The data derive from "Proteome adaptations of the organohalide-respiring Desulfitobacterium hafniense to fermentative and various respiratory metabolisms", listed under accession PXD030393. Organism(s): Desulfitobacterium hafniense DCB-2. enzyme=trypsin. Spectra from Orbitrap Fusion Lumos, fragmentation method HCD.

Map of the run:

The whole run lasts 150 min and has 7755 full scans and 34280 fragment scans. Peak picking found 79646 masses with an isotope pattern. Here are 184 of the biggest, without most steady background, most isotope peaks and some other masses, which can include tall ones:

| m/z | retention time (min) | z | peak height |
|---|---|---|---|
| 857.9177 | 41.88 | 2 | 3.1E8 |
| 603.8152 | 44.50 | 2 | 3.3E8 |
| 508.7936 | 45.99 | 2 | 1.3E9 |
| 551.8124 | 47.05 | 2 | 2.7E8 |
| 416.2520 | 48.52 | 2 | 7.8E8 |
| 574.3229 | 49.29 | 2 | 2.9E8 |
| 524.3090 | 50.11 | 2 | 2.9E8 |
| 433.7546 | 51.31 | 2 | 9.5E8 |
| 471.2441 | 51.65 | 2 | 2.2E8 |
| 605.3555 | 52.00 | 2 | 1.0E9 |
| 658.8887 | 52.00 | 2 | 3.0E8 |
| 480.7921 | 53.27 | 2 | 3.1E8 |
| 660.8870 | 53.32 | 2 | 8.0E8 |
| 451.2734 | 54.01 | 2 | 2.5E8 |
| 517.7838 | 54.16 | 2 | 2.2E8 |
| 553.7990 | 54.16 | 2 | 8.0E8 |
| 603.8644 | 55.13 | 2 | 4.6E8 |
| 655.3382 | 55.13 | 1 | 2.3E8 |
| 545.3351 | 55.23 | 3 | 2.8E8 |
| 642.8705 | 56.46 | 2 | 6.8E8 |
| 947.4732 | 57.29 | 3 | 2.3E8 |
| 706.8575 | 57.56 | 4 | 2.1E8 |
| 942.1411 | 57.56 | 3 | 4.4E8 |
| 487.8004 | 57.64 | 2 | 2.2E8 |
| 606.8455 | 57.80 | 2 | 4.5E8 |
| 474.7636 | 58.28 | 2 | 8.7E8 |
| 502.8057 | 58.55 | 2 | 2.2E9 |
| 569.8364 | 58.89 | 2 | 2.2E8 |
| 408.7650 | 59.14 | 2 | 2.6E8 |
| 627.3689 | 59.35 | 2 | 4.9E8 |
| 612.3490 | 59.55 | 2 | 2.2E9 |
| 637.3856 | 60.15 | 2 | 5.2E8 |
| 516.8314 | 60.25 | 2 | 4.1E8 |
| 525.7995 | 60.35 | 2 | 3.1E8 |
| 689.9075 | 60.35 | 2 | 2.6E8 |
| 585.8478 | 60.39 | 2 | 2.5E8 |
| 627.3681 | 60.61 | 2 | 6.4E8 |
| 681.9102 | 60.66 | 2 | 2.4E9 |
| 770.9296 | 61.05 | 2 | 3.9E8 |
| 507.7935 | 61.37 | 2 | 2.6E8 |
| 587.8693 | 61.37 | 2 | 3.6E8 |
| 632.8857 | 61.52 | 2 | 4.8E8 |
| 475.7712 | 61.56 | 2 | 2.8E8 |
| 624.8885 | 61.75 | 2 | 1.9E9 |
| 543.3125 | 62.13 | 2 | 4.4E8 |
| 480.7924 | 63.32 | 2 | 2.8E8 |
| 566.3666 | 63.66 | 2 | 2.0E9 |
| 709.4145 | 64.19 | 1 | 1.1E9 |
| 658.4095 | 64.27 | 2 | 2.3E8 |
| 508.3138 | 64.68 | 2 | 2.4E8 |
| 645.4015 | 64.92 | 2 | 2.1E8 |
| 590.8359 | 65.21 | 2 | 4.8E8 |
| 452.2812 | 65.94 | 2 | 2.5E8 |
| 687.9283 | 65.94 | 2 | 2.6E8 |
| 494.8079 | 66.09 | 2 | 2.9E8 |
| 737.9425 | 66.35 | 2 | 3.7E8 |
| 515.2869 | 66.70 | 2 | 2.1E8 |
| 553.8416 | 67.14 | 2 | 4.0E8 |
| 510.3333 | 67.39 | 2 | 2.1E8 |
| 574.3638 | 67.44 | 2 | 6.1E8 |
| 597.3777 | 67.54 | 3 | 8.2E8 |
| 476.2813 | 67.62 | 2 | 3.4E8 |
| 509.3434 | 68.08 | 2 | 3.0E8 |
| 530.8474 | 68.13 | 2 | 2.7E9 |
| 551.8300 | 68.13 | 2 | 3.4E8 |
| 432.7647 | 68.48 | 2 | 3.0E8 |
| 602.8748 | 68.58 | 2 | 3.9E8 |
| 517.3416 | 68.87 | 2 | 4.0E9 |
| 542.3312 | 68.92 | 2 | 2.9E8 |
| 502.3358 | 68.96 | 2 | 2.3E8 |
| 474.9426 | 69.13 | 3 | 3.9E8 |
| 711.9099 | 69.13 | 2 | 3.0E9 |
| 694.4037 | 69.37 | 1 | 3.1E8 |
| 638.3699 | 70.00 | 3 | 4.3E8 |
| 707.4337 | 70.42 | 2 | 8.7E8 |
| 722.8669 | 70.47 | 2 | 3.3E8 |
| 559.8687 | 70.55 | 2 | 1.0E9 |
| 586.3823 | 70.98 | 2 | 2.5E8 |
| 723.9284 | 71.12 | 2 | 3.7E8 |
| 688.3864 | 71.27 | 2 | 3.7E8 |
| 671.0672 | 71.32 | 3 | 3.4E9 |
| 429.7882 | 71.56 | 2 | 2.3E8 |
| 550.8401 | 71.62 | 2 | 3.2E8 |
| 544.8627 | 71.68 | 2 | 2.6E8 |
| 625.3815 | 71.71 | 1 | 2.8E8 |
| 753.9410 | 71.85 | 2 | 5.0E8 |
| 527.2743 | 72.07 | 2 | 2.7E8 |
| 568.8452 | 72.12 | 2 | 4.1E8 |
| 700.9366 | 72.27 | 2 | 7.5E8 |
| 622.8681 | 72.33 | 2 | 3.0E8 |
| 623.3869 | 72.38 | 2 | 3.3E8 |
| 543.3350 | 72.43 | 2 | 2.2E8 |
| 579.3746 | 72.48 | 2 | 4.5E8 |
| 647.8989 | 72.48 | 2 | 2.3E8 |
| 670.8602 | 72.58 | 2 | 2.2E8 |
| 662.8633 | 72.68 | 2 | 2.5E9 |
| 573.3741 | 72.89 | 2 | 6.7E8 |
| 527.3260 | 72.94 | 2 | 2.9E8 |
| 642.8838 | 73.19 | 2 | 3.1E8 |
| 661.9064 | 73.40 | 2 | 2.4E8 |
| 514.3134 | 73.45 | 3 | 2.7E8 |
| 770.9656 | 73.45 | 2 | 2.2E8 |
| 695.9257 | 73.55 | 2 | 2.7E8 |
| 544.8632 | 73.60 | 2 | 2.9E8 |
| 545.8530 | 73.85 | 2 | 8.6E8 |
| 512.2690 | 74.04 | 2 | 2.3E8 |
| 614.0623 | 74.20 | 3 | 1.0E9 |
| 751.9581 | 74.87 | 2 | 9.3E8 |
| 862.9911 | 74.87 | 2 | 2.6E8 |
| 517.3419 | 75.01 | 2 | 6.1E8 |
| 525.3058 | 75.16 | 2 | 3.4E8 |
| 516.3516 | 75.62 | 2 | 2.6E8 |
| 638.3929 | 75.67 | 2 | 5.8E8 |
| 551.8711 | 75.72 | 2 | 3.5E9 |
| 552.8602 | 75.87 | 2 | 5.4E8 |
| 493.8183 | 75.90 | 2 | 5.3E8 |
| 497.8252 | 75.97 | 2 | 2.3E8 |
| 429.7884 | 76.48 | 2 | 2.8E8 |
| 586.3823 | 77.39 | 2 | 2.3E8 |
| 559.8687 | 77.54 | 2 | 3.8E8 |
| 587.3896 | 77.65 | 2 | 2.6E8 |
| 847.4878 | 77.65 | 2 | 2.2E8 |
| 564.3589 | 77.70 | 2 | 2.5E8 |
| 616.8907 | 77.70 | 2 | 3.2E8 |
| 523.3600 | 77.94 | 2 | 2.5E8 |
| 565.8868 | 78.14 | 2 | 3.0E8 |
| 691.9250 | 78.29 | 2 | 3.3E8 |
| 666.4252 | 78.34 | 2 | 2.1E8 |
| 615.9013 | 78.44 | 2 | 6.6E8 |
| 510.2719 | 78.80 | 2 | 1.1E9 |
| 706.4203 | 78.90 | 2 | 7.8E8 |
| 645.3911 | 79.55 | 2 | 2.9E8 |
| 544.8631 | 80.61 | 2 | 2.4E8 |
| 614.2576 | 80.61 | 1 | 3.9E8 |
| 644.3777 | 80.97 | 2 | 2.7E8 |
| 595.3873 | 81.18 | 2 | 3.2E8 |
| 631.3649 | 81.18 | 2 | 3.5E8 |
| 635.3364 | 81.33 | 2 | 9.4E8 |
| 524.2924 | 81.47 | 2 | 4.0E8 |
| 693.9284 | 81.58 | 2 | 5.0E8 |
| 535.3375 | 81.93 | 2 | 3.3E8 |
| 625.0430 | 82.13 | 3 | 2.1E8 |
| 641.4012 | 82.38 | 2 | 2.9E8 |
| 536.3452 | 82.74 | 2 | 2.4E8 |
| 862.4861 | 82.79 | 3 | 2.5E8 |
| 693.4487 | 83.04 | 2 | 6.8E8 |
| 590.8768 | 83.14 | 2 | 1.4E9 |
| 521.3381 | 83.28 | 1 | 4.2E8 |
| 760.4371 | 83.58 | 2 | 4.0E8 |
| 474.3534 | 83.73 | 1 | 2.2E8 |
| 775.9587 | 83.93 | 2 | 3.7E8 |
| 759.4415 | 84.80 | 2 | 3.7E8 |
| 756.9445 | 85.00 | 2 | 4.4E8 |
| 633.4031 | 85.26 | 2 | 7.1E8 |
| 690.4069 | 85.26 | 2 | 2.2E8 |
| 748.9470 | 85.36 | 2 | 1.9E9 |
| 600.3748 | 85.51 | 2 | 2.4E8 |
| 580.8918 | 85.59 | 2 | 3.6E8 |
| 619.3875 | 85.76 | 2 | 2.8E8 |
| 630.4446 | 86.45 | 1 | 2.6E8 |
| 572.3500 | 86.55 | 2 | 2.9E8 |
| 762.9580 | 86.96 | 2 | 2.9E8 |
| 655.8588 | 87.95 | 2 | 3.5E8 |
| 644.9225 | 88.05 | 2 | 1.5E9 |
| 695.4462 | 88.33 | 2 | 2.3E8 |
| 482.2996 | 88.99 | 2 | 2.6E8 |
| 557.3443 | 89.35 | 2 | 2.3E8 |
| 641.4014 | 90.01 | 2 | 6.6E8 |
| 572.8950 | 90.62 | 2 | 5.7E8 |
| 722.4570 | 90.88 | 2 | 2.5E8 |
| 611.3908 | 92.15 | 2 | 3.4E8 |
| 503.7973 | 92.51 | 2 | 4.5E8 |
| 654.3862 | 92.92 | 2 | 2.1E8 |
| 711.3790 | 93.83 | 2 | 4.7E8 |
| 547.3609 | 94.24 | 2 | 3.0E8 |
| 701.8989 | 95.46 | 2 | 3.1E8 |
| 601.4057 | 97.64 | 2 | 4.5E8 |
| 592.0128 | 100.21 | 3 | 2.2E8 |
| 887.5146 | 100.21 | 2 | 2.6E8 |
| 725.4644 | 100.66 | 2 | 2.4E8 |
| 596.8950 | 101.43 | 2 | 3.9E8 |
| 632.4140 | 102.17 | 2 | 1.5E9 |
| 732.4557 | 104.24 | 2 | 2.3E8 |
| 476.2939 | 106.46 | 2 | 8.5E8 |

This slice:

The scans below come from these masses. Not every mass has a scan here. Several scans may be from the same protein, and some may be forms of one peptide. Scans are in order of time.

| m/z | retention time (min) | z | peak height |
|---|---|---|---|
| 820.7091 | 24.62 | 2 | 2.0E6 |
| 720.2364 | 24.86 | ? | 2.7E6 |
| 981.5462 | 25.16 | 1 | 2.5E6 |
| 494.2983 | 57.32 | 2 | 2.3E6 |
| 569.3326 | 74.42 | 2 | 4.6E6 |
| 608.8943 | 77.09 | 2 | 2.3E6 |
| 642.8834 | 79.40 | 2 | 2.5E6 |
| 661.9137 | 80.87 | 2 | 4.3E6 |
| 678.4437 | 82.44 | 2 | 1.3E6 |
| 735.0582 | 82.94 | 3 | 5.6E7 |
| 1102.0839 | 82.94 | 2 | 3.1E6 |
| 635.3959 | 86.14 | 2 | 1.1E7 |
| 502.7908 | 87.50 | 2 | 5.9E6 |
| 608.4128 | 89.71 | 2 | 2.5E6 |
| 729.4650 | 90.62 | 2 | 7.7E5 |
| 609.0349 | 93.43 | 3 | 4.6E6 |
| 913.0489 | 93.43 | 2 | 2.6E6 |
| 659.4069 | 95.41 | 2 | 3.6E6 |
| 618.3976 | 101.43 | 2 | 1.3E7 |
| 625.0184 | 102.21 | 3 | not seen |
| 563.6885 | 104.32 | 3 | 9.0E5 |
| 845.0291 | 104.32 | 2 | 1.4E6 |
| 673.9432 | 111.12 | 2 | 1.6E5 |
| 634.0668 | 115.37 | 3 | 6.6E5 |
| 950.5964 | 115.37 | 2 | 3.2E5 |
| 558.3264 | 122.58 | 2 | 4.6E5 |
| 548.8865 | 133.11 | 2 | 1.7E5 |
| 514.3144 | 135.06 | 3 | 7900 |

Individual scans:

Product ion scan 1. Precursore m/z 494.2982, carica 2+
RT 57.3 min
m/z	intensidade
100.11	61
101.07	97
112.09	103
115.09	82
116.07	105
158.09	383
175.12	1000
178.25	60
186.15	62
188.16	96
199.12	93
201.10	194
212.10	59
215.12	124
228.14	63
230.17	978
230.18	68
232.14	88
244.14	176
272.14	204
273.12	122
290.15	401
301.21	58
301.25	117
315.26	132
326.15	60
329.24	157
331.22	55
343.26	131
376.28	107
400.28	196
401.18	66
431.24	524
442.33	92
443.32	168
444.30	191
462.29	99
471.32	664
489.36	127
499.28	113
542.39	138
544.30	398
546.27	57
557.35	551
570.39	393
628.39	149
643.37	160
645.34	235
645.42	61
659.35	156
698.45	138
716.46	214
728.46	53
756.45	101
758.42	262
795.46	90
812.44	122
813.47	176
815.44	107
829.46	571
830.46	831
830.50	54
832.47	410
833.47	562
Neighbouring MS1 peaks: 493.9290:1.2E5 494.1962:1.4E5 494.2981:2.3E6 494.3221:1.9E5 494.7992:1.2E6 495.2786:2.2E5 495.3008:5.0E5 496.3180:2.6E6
Peak labels: 175.12 y1, 232.14 y2, 301.21 b1, 400.28 b2, 643.37 b4, 756.45 b5, 813.47 b6, 158.09 y1-17, 215.12 y2-17, 795.46 b6-18, 728.46 a5, 112.09 imm. R-17, 230.17 cleaved tag
Best hit: (+229.16)-AVNEIGR
Confidence in the match: 0.45
Other candidates: (+229.16)-AENVVAR - 0.20; anything else - 0.35
The evidence is split between these peptides.

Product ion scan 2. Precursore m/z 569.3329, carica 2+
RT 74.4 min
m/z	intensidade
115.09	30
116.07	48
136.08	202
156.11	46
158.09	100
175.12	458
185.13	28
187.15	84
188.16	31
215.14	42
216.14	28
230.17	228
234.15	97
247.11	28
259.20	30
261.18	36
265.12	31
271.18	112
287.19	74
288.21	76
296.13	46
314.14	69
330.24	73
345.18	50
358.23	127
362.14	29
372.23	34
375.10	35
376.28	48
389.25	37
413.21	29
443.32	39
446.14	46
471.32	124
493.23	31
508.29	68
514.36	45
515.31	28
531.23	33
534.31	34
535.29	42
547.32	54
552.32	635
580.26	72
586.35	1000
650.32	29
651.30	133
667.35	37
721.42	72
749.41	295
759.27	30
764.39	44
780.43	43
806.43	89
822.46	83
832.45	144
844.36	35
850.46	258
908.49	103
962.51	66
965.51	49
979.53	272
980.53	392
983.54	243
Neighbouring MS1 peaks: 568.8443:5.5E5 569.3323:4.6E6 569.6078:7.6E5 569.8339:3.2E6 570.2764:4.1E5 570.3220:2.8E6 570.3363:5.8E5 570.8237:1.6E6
Peak labels: 175.12 y1, 288.21 y2, 389.25 y3, 552.32 y4, 667.35 y5, 780.43 y6, 287.19 b1, 358.23 b2, 471.32 b3, 586.35 b4, 749.41 b5, 850.46 b6, 158.09 y1-17, 271.18 y2-17, 372.23 y3-17, 534.31 y4-18, 535.29 y4-17, 650.32 y5-17, 832.45 b6-18, 259.20 a1, 330.24 a2, 443.32 a3, 721.42 a5, 822.46 a6, 185.13 int. AL, 187.15 int. TI-28, 215.14 int. TI, 247.11 int. YT-18, 265.12 int. YT, 493.23 int. LDYT, 136.08 imm. Y, 230.17 cleaved tag
Best hit: (+229.16)-GALDYTIR
Confidence in the match: 0.99

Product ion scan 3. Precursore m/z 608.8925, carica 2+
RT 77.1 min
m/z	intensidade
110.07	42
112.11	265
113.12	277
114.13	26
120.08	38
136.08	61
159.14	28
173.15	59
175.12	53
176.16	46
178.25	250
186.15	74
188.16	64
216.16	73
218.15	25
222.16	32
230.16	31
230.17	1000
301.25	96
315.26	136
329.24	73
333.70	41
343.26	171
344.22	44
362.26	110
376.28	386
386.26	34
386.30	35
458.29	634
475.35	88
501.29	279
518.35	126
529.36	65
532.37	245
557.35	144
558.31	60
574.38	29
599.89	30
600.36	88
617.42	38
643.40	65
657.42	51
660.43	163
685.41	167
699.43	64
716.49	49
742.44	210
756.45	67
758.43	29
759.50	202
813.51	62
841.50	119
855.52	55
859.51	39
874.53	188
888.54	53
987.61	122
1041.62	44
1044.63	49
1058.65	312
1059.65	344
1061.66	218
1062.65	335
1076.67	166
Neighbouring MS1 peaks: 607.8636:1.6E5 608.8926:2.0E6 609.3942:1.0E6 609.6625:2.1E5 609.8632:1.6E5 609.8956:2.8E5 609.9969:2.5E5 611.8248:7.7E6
Peak labels: 376.28 y1, 475.35 y2, 532.37 y3, 660.43 y4, 759.50 y5, 874.53 y6, 343.26 b1, 458.29 b2, 557.35 b3, 685.41 b4, 742.44 b5, 841.50 b6, 643.40 y4-17, 315.26 a1, 529.36 a3, 657.42 a4, 813.51 a6, 599.89 precursor-18^2, 230.17 cleaved tag
Best hit: (+229.16)-LDVQGVK(+229.16)
Confidence in the match: 0.99

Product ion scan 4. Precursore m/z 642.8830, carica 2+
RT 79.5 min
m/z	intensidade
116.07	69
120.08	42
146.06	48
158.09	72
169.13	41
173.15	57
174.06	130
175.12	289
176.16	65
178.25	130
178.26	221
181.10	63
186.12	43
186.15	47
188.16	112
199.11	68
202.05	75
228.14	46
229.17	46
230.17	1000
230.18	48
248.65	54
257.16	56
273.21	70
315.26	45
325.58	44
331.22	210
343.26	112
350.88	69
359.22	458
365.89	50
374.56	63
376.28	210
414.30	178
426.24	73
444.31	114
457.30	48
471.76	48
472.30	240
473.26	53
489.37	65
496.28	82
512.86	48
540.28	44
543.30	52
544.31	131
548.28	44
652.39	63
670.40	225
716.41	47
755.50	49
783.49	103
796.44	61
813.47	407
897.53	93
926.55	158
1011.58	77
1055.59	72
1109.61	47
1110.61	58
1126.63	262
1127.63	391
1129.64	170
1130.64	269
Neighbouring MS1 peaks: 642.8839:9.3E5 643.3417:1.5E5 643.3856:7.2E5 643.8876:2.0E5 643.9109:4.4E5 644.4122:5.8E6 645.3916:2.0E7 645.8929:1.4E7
Peak labels: 175.12 y1, 716.41 y6, 813.47 y7, 926.55 y8, 359.22 b1, 472.30 b2, 670.40 b4, 783.49 b5, 897.53 b6, 1011.58 b7, 158.09 y1-17, 257.16 y2-17, 796.44 y7-17, 652.39 b4-18, 331.22 a1, 444.31 a2, 755.50 a5, 426.24 int. PTLN, 540.28 int. PTLNN, 230.17 cleaved tag
Best hit: (+229.16)-ELPTLNNVR
Confidence in the match: 0.99

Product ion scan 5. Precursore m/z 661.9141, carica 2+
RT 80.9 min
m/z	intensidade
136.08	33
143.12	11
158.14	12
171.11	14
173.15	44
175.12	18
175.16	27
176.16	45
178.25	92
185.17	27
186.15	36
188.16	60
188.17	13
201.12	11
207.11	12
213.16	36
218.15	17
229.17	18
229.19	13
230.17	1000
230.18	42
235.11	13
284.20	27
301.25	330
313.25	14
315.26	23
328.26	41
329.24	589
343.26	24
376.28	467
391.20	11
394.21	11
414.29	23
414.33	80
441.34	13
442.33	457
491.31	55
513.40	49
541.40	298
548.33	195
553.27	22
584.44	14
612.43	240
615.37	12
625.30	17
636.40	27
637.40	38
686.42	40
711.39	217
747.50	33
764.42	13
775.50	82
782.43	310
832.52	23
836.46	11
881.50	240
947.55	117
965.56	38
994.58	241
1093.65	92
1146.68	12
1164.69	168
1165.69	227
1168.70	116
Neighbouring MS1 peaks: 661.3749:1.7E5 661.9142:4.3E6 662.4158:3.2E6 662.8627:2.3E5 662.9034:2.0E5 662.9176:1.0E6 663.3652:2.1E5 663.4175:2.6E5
Peak labels: 376.28 y1, 491.31 y2, 548.33 y3, 711.39 y4, 782.43 y5, 881.50 y6, 994.58 y7, 329.24 b1, 442.33 b2, 541.40 b3, 612.43 b4, 775.50 b5, 832.52 b6, 947.55 b7, 764.42 y5-18, 301.25 a1, 414.33 a2, 513.40 a3, 584.44 a4, 747.50 a5, 143.12 int. VA-28, 171.11 int. VA, 185.17 int. IV-28, 207.11 int. AY-28, 213.16 int. IV, 235.11 int. AY, 284.20 int. IVA, 391.20 int. VAYG, 136.08 imm. Y, 230.17 cleaved tag
Best hit: (+229.16)-VIVAYGDK(+229.16)
Confidence in the match: 0.99

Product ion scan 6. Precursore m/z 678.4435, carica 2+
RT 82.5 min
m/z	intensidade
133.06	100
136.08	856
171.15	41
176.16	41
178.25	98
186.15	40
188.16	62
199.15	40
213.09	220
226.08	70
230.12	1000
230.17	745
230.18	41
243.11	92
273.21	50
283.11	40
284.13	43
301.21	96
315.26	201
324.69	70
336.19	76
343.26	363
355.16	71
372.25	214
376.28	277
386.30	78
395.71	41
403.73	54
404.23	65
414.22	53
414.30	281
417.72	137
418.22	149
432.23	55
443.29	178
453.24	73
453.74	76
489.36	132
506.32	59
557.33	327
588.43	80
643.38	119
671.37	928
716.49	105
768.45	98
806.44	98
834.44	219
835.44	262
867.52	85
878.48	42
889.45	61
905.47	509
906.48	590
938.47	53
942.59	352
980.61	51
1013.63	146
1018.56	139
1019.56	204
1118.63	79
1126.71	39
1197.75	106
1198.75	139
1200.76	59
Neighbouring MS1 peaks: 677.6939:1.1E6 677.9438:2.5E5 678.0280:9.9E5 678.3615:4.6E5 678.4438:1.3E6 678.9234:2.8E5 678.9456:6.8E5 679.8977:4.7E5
Peak labels: 376.28 y1, 489.36 y2, 588.43 y3, 716.49 y5, 942.59 y7, 1013.63 y8, 343.26 b1, 414.30 b2, 768.45 b6, 867.52 b7, 980.61 b8, 315.26 a1, 386.30 a2, 230.17 cleaved tag
Best hit: (+229.16)-LAPEGAVIK(+229.16)
Confidence in the match: 0.99

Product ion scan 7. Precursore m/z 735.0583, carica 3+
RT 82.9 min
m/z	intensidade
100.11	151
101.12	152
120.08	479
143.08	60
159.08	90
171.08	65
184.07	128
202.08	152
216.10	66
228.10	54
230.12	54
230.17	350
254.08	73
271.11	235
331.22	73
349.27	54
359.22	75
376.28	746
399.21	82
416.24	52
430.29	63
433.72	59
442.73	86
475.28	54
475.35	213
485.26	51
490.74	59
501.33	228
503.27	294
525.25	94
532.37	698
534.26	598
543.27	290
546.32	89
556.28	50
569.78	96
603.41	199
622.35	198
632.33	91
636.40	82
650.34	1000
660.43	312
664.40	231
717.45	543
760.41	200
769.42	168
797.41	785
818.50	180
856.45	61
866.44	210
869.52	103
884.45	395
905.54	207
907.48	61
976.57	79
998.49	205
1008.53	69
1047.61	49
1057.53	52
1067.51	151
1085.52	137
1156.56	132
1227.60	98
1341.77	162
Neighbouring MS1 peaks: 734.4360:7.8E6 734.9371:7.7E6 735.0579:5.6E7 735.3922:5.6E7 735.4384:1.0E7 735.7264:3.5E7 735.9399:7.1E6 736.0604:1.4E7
Peak labels: 376.28 y1, 475.35 y2, 532.37 y3, 603.41 y4, 660.43 y5, 717.45 y6, 818.50 y7, 905.54 y8, 976.57 y9, 1047.61 y10, 359.22 b1, 416.24 b2, 503.27 b3, 650.34 b4, 797.41 b5, 884.45 b6, 998.49 b7, 1085.52 b8, 1156.56 b9, 1227.60 b10, 485.26 b3-18, 632.33 b4-18, 866.44 b6-18, 1067.51 b8-18, 331.22 a1, 475.28 a3, 622.35 a4, 769.42 a5, 856.45 a6, 1057.53 a8, 143.08 int. AA, 159.08 int. SA, 184.07 int. SN-18, 202.08 int. SN, 216.10 int. TGG, 230.12 int. SAA, 120.08 imm. F, 230.17 cleaved tag
Best hit: (+229.16)-EGSFFSNSAAASTGGAGVK(+229.16)
Confidence in the match: 0.99

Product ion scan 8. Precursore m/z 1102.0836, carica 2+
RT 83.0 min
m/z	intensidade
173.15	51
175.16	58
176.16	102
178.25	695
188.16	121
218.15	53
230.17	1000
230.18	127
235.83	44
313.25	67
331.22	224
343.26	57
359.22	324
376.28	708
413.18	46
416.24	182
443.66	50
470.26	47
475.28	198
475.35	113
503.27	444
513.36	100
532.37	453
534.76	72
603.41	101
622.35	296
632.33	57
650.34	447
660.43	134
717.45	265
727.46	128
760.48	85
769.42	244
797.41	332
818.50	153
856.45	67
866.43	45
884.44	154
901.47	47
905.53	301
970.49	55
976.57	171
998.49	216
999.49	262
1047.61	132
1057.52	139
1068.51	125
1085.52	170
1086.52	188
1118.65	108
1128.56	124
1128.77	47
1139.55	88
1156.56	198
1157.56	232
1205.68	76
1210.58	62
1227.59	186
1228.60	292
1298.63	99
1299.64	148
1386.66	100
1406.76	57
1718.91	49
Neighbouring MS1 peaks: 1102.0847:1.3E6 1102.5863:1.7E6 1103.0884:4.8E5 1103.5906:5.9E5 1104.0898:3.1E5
The same neutral mass as scan 7, in a different charge state and at about the same time. Shared peaks include scan 7's y3, y4, y5, y6, y7, y8, y9 and y10.
Peak labels: 376.28 y1, 475.35 y2, 532.37 y3, 603.41 y4, 660.43 y5, 717.45 y6, 818.50 y7, 905.53 y8, 976.57 y9, 1047.61 y10, 1118.65 y11, 1205.68 y12, 1406.76 y14, 359.22 b1, 416.24 b2, 503.27 b3, 650.34 b4, 797.41 b5, 884.44 b6, 998.49 b7, 1085.52 b8, 1156.56 b9, 1227.59 b10, 1298.63 b11, 632.33 b4-18, 866.43 b6-18, 1210.58 b10-17, 331.22 a1, 475.28 a3, 622.35 a4, 769.42 a5, 856.45 a6, 970.49 a7, 1057.52 a8, 1128.56 a9, 230.17 cleaved tag, 999.49 b7 isotope, 1086.52 b8 isotope, 1157.56 b9 isotope, 1299.64 b11 isotope
Best hit: (+229.16)-EGSFFSNSAAASTGGAGVK(+229.16)
Confidence in the match: 0.99

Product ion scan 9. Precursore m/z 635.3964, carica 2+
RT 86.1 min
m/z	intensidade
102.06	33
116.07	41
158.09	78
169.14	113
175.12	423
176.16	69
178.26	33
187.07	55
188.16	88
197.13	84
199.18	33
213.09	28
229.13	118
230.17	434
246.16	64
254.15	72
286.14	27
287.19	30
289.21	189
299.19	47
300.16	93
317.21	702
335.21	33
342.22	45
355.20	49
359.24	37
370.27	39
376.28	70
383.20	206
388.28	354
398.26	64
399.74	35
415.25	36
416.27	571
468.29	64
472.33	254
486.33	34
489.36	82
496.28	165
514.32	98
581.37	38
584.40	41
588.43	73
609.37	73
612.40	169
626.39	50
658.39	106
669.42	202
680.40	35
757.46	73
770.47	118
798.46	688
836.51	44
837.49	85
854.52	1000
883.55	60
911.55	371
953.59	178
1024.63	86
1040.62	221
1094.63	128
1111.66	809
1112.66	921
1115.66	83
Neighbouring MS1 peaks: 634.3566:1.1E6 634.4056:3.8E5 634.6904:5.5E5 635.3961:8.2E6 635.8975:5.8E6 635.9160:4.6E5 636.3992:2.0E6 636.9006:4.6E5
Peak labels: 175.12 y1, 246.16 y2, 359.24 y3, 472.33 y4, 658.39 y6, 757.46 y7, 854.52 y8, 953.59 y9, 317.21 b1, 416.27 b2, 612.40 b4, 669.42 b5, 798.46 b6, 911.55 b7, 1024.63 b8, 158.09 y1-17, 229.13 y2-17, 342.22 y3-17, 836.51 y8-18, 837.49 y8-17, 398.26 b2-18, 289.21 a1, 388.28 a2, 584.40 a4, 770.47 a6, 883.55 a7, 626.39 precursor-18^2, 169.14 int. VP-28, 187.07 int. GE, 197.13 int. VP, 254.15 int. PVG, 286.14 int. VGE, 300.16 int. GEL, 383.20 int. PVGE, 496.28 int. PVGEL, 609.37 int. PVGELI, 102.06 imm. E, 230.17 cleaved tag
Best hit: (+229.16)-SVPVGELIAR
Confidence in the match: 0.99

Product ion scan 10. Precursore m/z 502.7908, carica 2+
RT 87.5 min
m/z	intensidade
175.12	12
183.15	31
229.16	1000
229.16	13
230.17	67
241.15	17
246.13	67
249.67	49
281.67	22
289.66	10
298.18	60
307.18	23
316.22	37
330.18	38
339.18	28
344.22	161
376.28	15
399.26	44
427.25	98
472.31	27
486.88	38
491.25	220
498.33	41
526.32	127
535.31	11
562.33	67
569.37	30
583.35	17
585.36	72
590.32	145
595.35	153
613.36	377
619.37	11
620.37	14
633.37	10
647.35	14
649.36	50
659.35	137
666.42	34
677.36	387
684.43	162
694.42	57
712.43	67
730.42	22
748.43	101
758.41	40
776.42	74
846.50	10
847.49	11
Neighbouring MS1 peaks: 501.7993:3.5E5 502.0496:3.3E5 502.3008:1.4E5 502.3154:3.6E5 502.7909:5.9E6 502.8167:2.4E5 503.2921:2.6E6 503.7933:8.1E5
Peak labels: 229.16 y2, 344.22 b1, 491.25 b2, 590.32 b3, 677.36 b4, 776.42 b5, 427.25 b2-64, 526.32 b3-64, 613.36 b4-64, 659.35 b4-18, 712.43 b5-64, 758.41 b5-18, 316.22 a1, 562.33 a3, 649.36 a4, 748.43 a5, 230.17 cleaved tag
Best hit: (+229.16)-NM(+15.99)VSVPL
Confidence in the match: 0.98

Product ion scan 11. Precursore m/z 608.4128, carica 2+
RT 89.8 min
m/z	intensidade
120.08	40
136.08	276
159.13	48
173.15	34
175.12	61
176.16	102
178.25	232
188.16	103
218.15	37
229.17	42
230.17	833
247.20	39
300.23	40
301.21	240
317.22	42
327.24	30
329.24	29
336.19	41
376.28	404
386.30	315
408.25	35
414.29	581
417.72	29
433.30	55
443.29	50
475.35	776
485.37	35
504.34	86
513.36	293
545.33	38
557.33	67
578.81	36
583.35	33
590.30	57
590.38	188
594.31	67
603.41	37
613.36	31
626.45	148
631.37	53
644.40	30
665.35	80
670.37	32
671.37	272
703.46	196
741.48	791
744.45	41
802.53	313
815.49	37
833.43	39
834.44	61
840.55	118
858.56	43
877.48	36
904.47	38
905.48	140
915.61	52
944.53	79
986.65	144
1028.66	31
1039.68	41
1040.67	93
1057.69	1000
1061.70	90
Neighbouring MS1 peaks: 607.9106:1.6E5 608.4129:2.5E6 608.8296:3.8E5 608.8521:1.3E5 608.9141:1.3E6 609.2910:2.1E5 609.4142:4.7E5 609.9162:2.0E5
Peak labels: 376.28 y1, 475.35 y2, 590.38 y3, 703.46 y4, 802.53 y5, 915.61 y6, 301.21 b1, 414.29 b2, 513.36 b3, 626.45 b4, 741.48 b5, 840.55 b6, 386.30 a2, 485.37 a3, 230.17 cleaved tag
Best hit: (+229.16)-AIVLDVK(+229.16)
Confidence in the match: 0.99

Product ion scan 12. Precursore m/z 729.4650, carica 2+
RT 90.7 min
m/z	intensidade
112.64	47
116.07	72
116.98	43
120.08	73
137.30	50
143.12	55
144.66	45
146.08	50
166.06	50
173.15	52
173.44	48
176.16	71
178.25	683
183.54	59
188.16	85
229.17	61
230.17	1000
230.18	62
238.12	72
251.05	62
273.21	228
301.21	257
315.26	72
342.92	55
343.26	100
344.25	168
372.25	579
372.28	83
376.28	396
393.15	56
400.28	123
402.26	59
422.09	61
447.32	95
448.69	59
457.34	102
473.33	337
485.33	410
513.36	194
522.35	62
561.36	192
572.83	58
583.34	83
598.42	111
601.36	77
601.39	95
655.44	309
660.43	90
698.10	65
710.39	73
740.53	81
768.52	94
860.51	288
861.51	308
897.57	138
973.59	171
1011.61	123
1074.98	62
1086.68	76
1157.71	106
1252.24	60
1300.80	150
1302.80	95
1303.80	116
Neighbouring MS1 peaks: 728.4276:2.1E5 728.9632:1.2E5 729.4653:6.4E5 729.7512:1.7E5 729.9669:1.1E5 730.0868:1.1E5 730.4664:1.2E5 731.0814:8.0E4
Peak labels: 376.28 y1, 447.32 y2, 561.36 y3, 860.51 y6, 973.59 y7, 1086.68 y8, 1157.71 y9, 301.21 b1, 372.25 b2, 485.33 b3, 598.42 b4, 655.44 b5, 768.52 b6, 897.57 b7, 1011.61 b8, 273.21 a1, 344.25 a2, 457.34 a3, 740.53 a6, 230.17 cleaved tag, 861.51 y6 isotope
Best hit: (+229.16)-AAILGLENAK(+229.16)
Confidence in the match: 0.99

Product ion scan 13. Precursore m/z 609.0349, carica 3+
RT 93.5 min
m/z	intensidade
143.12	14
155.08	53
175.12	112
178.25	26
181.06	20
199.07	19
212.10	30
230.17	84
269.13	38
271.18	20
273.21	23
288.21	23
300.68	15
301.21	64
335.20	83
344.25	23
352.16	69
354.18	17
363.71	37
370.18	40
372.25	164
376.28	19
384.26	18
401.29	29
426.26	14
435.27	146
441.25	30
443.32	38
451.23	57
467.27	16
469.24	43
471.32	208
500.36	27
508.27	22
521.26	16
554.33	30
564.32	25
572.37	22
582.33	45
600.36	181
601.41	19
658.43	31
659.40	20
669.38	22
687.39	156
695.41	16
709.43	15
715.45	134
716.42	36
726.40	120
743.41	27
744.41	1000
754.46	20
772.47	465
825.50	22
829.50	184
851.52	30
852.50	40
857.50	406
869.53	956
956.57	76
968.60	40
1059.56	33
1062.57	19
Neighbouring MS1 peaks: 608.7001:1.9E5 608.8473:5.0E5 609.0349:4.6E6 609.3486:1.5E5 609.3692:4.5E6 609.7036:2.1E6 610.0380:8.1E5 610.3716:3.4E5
Peak labels: 175.12 y1, 288.21 y2, 401.29 y3, 500.36 y4, 601.41 y5, 658.43 y6, 715.45 y7, 772.47 y8, 869.53 y9, 435.27 y9^2, 968.60 y10, 301.21 b1, 372.25 b2, 471.32 b3, 600.36 b4, 687.39 b5, 744.41 b6, 857.50 b7, 956.57 b8, 271.18 y2-17, 384.26 y3-17, 754.46 y8-18, 851.52 y9-18, 852.50 y9-17, 426.26 y9-18^2, 669.38 b5-18, 726.40 b6-18, 273.21 a1, 344.25 a2, 443.32 a3, 572.37 a4, 659.40 a5, 716.42 a6, 829.50 a7, 155.08 int. PG, 212.10 int. PGG, 269.13 int. PGGG, 370.18 int. PGGGT, 469.24 int. PGGGTV, 230.17 cleaved tag
Best hit: (+229.16)-AAVESGIVPGGGTVLIR
Confidence in the match: 0.99

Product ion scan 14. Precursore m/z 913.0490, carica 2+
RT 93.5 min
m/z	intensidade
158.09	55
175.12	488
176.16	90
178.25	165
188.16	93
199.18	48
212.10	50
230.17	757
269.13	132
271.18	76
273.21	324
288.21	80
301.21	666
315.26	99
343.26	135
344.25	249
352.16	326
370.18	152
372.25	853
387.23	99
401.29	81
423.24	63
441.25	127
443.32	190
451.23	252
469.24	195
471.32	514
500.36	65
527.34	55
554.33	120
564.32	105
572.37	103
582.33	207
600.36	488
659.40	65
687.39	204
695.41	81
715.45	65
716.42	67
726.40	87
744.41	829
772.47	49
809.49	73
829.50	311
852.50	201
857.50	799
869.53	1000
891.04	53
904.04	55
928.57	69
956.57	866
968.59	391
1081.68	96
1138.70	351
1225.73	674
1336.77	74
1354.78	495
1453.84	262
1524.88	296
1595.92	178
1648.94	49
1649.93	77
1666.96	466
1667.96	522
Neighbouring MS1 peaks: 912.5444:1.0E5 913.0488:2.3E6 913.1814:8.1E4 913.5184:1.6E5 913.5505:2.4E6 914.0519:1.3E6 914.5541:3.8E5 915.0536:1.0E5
Same neutral mass as scan 13, in a different charge state and at about the same time. Shared peaks include that scan's y1, y2, y3, y4, y7, y8, y9 and y10.
Peak labels: 175.12 y1, 288.21 y2, 401.29 y3, 500.36 y4, 715.45 y7, 772.47 y8, 869.53 y9, 968.59 y10, 1081.68 y11, 1138.70 y12, 1225.73 y13, 1354.78 y14, 1453.84 y15, 1524.88 y16, 301.21 b1, 372.25 b2, 471.32 b3, 600.36 b4, 687.39 b5, 744.41 b6, 857.50 b7, 956.57 b8, 158.09 y1-17, 271.18 y2-17, 852.50 y9-17, 1336.77 y14-18, 726.40 b6-18, 273.21 a1, 344.25 a2, 443.32 a3, 572.37 a4, 659.40 a5, 716.42 a6, 829.50 a7, 928.57 a8, 904.04 precursor-18^2, 212.10 int. PGG, 269.13 int. PGGG, 370.18 int. PGGGT, 469.24 int. PGGGTV, 230.17 cleaved tag
Best hit: (+229.16)-AAVESGIVPGGGTVLIR
Confidence in the match: 0.99

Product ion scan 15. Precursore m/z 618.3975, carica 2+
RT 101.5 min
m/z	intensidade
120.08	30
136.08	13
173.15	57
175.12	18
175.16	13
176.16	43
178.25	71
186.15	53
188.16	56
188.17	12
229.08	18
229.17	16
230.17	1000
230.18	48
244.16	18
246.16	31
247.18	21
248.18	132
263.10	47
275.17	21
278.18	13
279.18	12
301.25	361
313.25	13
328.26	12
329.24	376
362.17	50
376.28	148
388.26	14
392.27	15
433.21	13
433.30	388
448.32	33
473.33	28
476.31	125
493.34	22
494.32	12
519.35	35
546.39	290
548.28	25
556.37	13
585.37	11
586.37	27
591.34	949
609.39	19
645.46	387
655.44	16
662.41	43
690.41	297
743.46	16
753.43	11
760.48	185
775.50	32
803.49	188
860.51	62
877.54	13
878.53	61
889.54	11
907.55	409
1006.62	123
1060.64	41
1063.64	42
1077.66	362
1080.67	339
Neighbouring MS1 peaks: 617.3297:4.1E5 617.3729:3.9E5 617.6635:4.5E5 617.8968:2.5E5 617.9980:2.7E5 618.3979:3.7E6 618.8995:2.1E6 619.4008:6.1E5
Peak labels: 376.28 y1, 433.30 y2, 546.39 y3, 645.46 y4, 760.48 y5, 907.55 y6, 329.24 b1, 476.31 b2, 591.34 b3, 690.41 b4, 803.49 b5, 860.51 b6, 743.46 y5-17, 889.54 y6-18, 301.25 a1, 448.32 a2, 662.41 a4, 775.50 a5, 609.39 precursor-18^2, 263.10 int. FD, 362.17 int. FDV, 120.08 imm. F, 230.17 cleaved tag
Best hit: (+229.16)-VFDVLGK(+229.16)
Confidence in the match: 0.99

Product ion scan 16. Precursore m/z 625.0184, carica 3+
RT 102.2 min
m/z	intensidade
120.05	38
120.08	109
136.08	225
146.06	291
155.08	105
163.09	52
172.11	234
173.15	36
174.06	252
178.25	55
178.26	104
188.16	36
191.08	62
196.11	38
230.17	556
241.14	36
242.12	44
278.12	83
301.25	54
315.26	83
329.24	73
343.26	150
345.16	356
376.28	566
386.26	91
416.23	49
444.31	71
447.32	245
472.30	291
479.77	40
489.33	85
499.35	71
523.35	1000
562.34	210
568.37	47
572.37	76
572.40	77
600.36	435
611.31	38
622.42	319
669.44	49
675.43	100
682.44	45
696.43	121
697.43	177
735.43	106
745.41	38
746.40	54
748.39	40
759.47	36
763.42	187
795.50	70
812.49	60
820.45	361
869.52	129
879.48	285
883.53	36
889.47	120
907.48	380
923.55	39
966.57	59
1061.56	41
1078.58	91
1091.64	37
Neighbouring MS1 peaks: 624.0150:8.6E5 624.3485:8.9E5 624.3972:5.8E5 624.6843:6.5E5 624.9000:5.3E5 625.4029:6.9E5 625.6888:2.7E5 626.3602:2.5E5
Peak labels: 376.28 y1, 523.35 y2, 622.42 y3, 812.49 y4, 869.52 y5, 966.57 y6, 343.26 b1, 472.30 b2, 600.36 b3, 763.42 b4, 820.45 b5, 907.48 b6, 1061.56 b8, 746.40 b4-17, 889.47 b6-18, 315.26 a1, 444.31 a2, 572.37 a3, 735.43 a4, 879.48 a6, 155.08 int. PG, 242.12 int. GSP, 345.16 int. PGW(+3.99), 120.08 imm. F, 136.08 imm. Y, 230.17 cleaved tag
Best hit: (+229.16)-LEQYGSPGW(+3.99)VFK(+229.16)
Confidence in the match: 0.90

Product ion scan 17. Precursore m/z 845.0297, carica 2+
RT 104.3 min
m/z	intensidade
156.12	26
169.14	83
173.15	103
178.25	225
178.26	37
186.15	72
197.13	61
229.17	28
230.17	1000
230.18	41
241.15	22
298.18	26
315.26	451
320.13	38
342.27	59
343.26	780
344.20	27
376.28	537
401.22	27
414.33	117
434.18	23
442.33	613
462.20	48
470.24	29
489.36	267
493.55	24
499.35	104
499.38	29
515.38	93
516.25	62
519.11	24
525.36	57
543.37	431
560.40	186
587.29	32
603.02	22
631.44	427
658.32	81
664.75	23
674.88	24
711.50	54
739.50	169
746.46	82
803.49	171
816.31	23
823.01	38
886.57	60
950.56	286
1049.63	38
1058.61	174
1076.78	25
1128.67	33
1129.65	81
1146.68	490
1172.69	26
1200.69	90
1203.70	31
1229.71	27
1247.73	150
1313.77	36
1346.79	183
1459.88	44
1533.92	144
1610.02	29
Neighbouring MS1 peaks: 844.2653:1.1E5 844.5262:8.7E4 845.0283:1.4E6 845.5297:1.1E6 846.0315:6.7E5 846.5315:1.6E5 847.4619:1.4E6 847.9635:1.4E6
Peak labels: 376.28 y1, 489.36 y2, 560.40 y3, 631.44 y4, 746.46 y5, 803.49 y6, 950.56 y7, 1049.63 y8, 1146.68 y9, 1247.73 y10, 1346.79 y11, 343.26 b1, 442.33 b2, 543.37 b3, 739.50 b5, 886.57 b6, 1058.61 b8, 1129.65 b9, 1200.69 b10, 1313.77 b11, 1128.67 y9-18, 1229.71 y10-18, 525.36 b3-18, 315.26 a1, 414.33 a2, 515.38 a3, 711.50 a5, 1172.69 a10, 169.14 int. PV-28, 197.13 int. PV, 298.18 int. VTP, 320.13 int. FGD, 344.20 int. PVF, 401.22 int. PVFG, 516.25 int. PVFGD, 587.29 int. PVFGDA, 230.17 cleaved tag
Best hit: (+229.16)-IVTPVFGDAAIK(+229.16)
Confidence in the match: 0.99

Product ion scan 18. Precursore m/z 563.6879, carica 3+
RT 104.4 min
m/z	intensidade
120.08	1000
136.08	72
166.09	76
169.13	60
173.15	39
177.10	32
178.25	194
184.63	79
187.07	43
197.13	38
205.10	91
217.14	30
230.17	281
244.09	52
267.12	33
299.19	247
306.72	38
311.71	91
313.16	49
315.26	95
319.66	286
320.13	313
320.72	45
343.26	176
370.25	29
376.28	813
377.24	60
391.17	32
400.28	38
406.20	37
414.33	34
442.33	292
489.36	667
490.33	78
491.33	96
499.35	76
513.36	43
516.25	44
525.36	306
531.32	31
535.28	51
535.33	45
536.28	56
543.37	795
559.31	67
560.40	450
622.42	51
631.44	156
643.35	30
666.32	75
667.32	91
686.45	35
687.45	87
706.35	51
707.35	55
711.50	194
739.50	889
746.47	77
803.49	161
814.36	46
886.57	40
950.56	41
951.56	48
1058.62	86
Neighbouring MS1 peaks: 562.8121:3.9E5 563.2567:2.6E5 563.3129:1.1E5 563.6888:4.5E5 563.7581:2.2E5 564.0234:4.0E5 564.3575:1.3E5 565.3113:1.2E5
Same neutral mass as scan 17, in a different charge state and at about the same time. Shared peaks include that scan's b8, y1, y2, y3, y4, y5, y6 and y7.
Peak labels: 376.28 y1, 489.36 y2, 560.40 y3, 631.44 y4, 746.47 y5, 803.49 y6, 950.56 y7, 343.26 b1, 442.33 b2, 543.37 b3, 739.50 b5, 886.57 b6, 1058.62 b8, 525.36 b3-18, 622.42 b4-18, 315.26 a1, 414.33 a2, 711.50 a5, 169.13 int. PV-28, 177.10 int. FG-28, 187.07 int. DA, 197.13 int. PV, 205.10 int. FG, 244.09 int. GDA, 320.13 int. FGD, 391.17 int. FGDA, 516.25 int. PVFGD, 120.08 imm. F, 230.17 cleaved tag, 951.56 y7 isotope
Best hit: (+229.16)-IVTPVFGDAAIK(+229.16)
Confidence in the match: 0.99

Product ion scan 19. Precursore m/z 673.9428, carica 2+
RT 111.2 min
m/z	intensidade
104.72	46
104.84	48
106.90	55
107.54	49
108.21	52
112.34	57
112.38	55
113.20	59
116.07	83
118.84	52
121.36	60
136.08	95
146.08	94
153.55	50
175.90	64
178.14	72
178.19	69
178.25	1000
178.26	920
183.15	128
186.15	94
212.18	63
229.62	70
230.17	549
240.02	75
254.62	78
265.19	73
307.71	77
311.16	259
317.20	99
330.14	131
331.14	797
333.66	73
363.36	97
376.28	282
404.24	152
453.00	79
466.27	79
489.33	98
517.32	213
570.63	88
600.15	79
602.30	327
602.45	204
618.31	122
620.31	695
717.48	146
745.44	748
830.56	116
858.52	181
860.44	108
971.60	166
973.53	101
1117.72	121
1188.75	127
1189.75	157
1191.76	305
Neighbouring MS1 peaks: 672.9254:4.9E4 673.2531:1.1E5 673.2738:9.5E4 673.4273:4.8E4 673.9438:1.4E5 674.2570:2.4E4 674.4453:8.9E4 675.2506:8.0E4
Peak labels: 376.28 y1, 602.45 y3, 717.48 y4, 830.56 y5, 317.20 b1, 404.24 b2, 517.32 b3, 745.44 b5, 858.52 b6, 971.60 b7, 489.33 a3, 230.17 cleaved tag
Best hit: (+229.16)-SSLLDLIK(+229.16)
Confidence in the match: 0.98

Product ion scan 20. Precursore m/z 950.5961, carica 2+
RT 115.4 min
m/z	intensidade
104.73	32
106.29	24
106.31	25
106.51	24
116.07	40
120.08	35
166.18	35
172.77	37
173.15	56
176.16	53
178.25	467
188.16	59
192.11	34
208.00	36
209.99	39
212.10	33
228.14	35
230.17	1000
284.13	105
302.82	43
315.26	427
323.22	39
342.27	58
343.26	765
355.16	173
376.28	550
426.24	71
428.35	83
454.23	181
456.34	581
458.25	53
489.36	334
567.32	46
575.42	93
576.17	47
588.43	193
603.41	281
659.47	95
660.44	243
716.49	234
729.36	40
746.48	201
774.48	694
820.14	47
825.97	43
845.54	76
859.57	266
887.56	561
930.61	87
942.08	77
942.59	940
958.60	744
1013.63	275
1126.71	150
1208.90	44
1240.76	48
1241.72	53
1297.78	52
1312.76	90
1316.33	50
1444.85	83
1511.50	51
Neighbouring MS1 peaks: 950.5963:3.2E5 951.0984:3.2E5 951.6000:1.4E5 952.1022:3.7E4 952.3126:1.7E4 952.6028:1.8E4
Against scan 6, this peptide measures about 544.31 Da heavier. Recurring here: scan 6's b1, y1, y2, y3, y5, y7 and y8. Shifted by that mass: scan 6's b2 to 958.60 (b7 here), b6 to 1312.76 (b11 here).
Peak labels: 376.28 y1, 489.36 y2, 588.43 y3, 659.47 y4, 716.49 y5, 845.54 y6, 942.59 y7, 1013.63 y8, 1126.71 y9, 1240.76 y10, 1297.78 y11, 1444.85 y12, 343.26 b1, 456.34 b2, 603.41 b3, 660.44 b4, 774.48 b5, 887.56 b6, 958.60 b7, 1241.72 b10, 1312.76 b11, 315.26 a1, 428.35 a2, 575.42 a3, 746.48 a5, 859.57 a6, 930.61 a7, 942.08 precursor-17^2, 228.14 int. NL, 284.13 int. PEG, 355.16 int. APEG, 454.23 int. PEGAV, 567.32 int. PEGAVI, 120.08 imm. F, 230.17 cleaved tag
Best hit: (+229.16)-ILFGNLAPEGAVIK(+229.16)
Confidence in the match: 0.99

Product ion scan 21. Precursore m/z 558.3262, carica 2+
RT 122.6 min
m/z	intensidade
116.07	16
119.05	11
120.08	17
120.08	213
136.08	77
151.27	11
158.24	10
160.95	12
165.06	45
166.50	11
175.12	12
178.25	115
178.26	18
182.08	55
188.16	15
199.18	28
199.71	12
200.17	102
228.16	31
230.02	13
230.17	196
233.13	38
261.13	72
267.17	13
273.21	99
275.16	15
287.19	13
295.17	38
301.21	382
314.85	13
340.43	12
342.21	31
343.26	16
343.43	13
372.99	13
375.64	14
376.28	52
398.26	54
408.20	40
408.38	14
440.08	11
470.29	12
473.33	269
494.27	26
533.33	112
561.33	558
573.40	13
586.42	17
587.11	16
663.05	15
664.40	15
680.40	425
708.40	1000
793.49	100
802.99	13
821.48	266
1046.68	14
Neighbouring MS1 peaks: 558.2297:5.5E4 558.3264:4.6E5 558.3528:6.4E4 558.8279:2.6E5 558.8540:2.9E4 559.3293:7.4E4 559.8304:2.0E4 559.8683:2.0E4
Peak labels: 182.08 y1, 295.17 y2, 301.21 b1, 398.26 b2, 561.33 b3, 708.40 b4, 821.48 b5, 273.21 a1, 533.33 a3, 680.40 a4, 793.49 a5, 233.13 int. PY-28, 261.13 int. PY, 408.20 int. PYF, 120.08 imm. F, 136.08 imm. Y, 230.17 cleaved tag
Best hit: (+229.16)-APYFLIY
Confidence in the match: 0.98

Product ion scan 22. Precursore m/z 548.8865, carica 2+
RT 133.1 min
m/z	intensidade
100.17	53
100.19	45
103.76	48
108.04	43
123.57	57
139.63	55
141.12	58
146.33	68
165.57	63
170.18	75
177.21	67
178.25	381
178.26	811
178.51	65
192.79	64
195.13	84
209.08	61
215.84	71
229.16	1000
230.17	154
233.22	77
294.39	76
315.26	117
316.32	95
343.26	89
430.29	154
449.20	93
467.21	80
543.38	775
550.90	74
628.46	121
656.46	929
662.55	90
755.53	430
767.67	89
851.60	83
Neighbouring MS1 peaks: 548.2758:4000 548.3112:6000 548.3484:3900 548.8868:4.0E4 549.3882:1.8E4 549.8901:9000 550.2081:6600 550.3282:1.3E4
Peak labels: 229.16 y2, 343.26 b1, 430.29 b2, 543.38 b3, 656.46 b4, 755.53 b5, 315.26 a1, 628.46 a4, 230.17 cleaved tag
Best hit: (+229.16)-ISLIVIPL
Confidence in the match: 0.99

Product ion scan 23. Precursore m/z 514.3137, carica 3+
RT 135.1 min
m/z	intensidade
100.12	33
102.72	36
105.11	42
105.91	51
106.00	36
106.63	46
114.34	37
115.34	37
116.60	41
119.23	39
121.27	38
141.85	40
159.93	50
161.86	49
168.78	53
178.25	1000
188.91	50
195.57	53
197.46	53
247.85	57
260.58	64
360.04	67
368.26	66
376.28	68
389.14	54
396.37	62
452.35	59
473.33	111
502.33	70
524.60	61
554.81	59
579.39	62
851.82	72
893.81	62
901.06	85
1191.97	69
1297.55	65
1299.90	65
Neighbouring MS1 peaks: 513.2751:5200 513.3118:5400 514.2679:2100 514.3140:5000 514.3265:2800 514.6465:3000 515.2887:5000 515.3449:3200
Peak labels: none made
Best hit: unidentified

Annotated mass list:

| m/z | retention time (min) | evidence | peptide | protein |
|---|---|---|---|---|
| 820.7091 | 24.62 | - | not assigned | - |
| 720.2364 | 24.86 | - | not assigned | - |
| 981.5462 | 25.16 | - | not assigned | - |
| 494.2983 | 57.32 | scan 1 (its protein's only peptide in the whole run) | (+229.16)-AVNEIGR (only a guess) | Flagellar basal body protein (B8FTN8), if the peptide is right (rests on one peptide) |
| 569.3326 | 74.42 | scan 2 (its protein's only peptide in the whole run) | (+229.16)-GALDYTIR | Citrate lyase acyl carrier protein (B8FTX3) (rests on one peptide) |
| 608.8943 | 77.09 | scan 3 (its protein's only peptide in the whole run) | (+229.16)-LDVQGVK(+229.16) | Radical SAM core domain-containing protein (B8G273) (rests on one peptide) |
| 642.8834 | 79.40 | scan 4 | (+229.16)-ELPTLNNVR | DSY1630 |
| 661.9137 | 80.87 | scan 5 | (+229.16)-VIVAYGDK(+229.16) | DSY1630 |
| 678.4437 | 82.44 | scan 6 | (+229.16)-LAPEGAVIK(+229.16) | ilvD |
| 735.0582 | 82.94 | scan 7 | (+229.16)-EGSFFSNSAAASTGGAGVK(+229.16) | Dinitrogenase iron-molybdenum cofactor biosynthesis protein (B8FRA7) |
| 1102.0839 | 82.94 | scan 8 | (+229.16)-EGSFFSNSAAASTGGAGVK(+229.16) | Dinitrogenase iron-molybdenum cofactor biosynthesis protein (B8FRA7) |
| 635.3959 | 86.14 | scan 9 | (+229.16)-SVPVGELIAR | 60 kDa chaperonin (B8FW13) |
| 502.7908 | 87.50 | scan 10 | (+229.16)-NM(+15.99)VSVPL | rpsE |
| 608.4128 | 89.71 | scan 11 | (+229.16)-AIVLDVK(+229.16) | Pyrimidine-nucleoside phosphorylase (B8FPN3) |
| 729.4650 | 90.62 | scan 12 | (+229.16)-AAILGLENAK(+229.16) | Malonyl CoA-acyl carrier protein transacylase (B8FRS4) |
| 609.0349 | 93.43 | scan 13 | (+229.16)-AAVESGIVPGGGTVLIR | 60 kDa chaperonin (B8FW13) |
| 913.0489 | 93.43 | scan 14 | (+229.16)-AAVESGIVPGGGTVLIR | 60 kDa chaperonin (B8FW13) |
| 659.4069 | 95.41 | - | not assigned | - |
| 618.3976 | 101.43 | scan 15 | (+229.16)-VFDVLGK(+229.16) | Helicase domain protein (B8FV56) |
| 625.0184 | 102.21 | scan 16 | (+229.16)-LEQYGSPGW(+3.99)VFK(+229.16) | Cob(I)alamin adenosyltransferase (B8FYV8) |
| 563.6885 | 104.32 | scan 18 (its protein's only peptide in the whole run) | (+229.16)-IVTPVFGDAAIK(+229.16) | NMT1/THI5 like domain protein (B8FWQ8) (rests on one peptide) |
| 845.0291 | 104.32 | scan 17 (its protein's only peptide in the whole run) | (+229.16)-IVTPVFGDAAIK(+229.16) | NMT1/THI5 like domain protein (B8FWQ8) (rests on one peptide) |
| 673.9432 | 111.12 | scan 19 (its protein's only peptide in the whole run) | (+229.16)-SSLLDLIK(+229.16) | Phage protein (B8FNV0) (rests on one peptide) |
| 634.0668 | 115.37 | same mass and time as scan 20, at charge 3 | (+229.16)-ILFGNLAPEGAVIK(+229.16) | ilvD |
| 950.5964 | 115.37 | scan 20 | (+229.16)-ILFGNLAPEGAVIK(+229.16) | ilvD |
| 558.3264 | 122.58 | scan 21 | (+229.16)-APYFLIY | Dinitrogenase iron-molybdenum cofactor biosynthesis protein (B8FRA7) |
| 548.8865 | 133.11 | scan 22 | (+229.16)-ISLIVIPL | Pyrimidine-nucleoside phosphorylase (B8FPN3) |
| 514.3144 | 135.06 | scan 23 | not assigned | - |

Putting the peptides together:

- Scans 4 and 5: 2 peptides of UPF0182 protein DSY1630 (DSY1630, Q24X23). These scans cover residues 357-365 and 829-836 of its 960 residues.
- Scans 6 and 20: 2 peptides of Dihydroxy-acid dehydratase (ilvD, B8FU95). These scans cover residues 375-388 of its 563 residues.
- Scans 7, 8 and 21: 2 peptides of Dinitrogenase iron-molybdenum cofactor biosynthesis protein (Dhaf_1982, B8FRA7). These scans cover residues 23-29 and 35-53 of its 122 residues.
- Scans 9, 13 and 14: 2 peptides of 60 kDa chaperonin (Dhaf_0735, B8FW13). These scans cover residues 145-154 and 395-411 of its 515 residues.
- Scans 11 and 22: 2 peptides of Pyrimidine-nucleoside phosphorylase (Dhaf_3447, B8FPN3). These scans cover residues 91-98 and 195-201 of its 430 residues.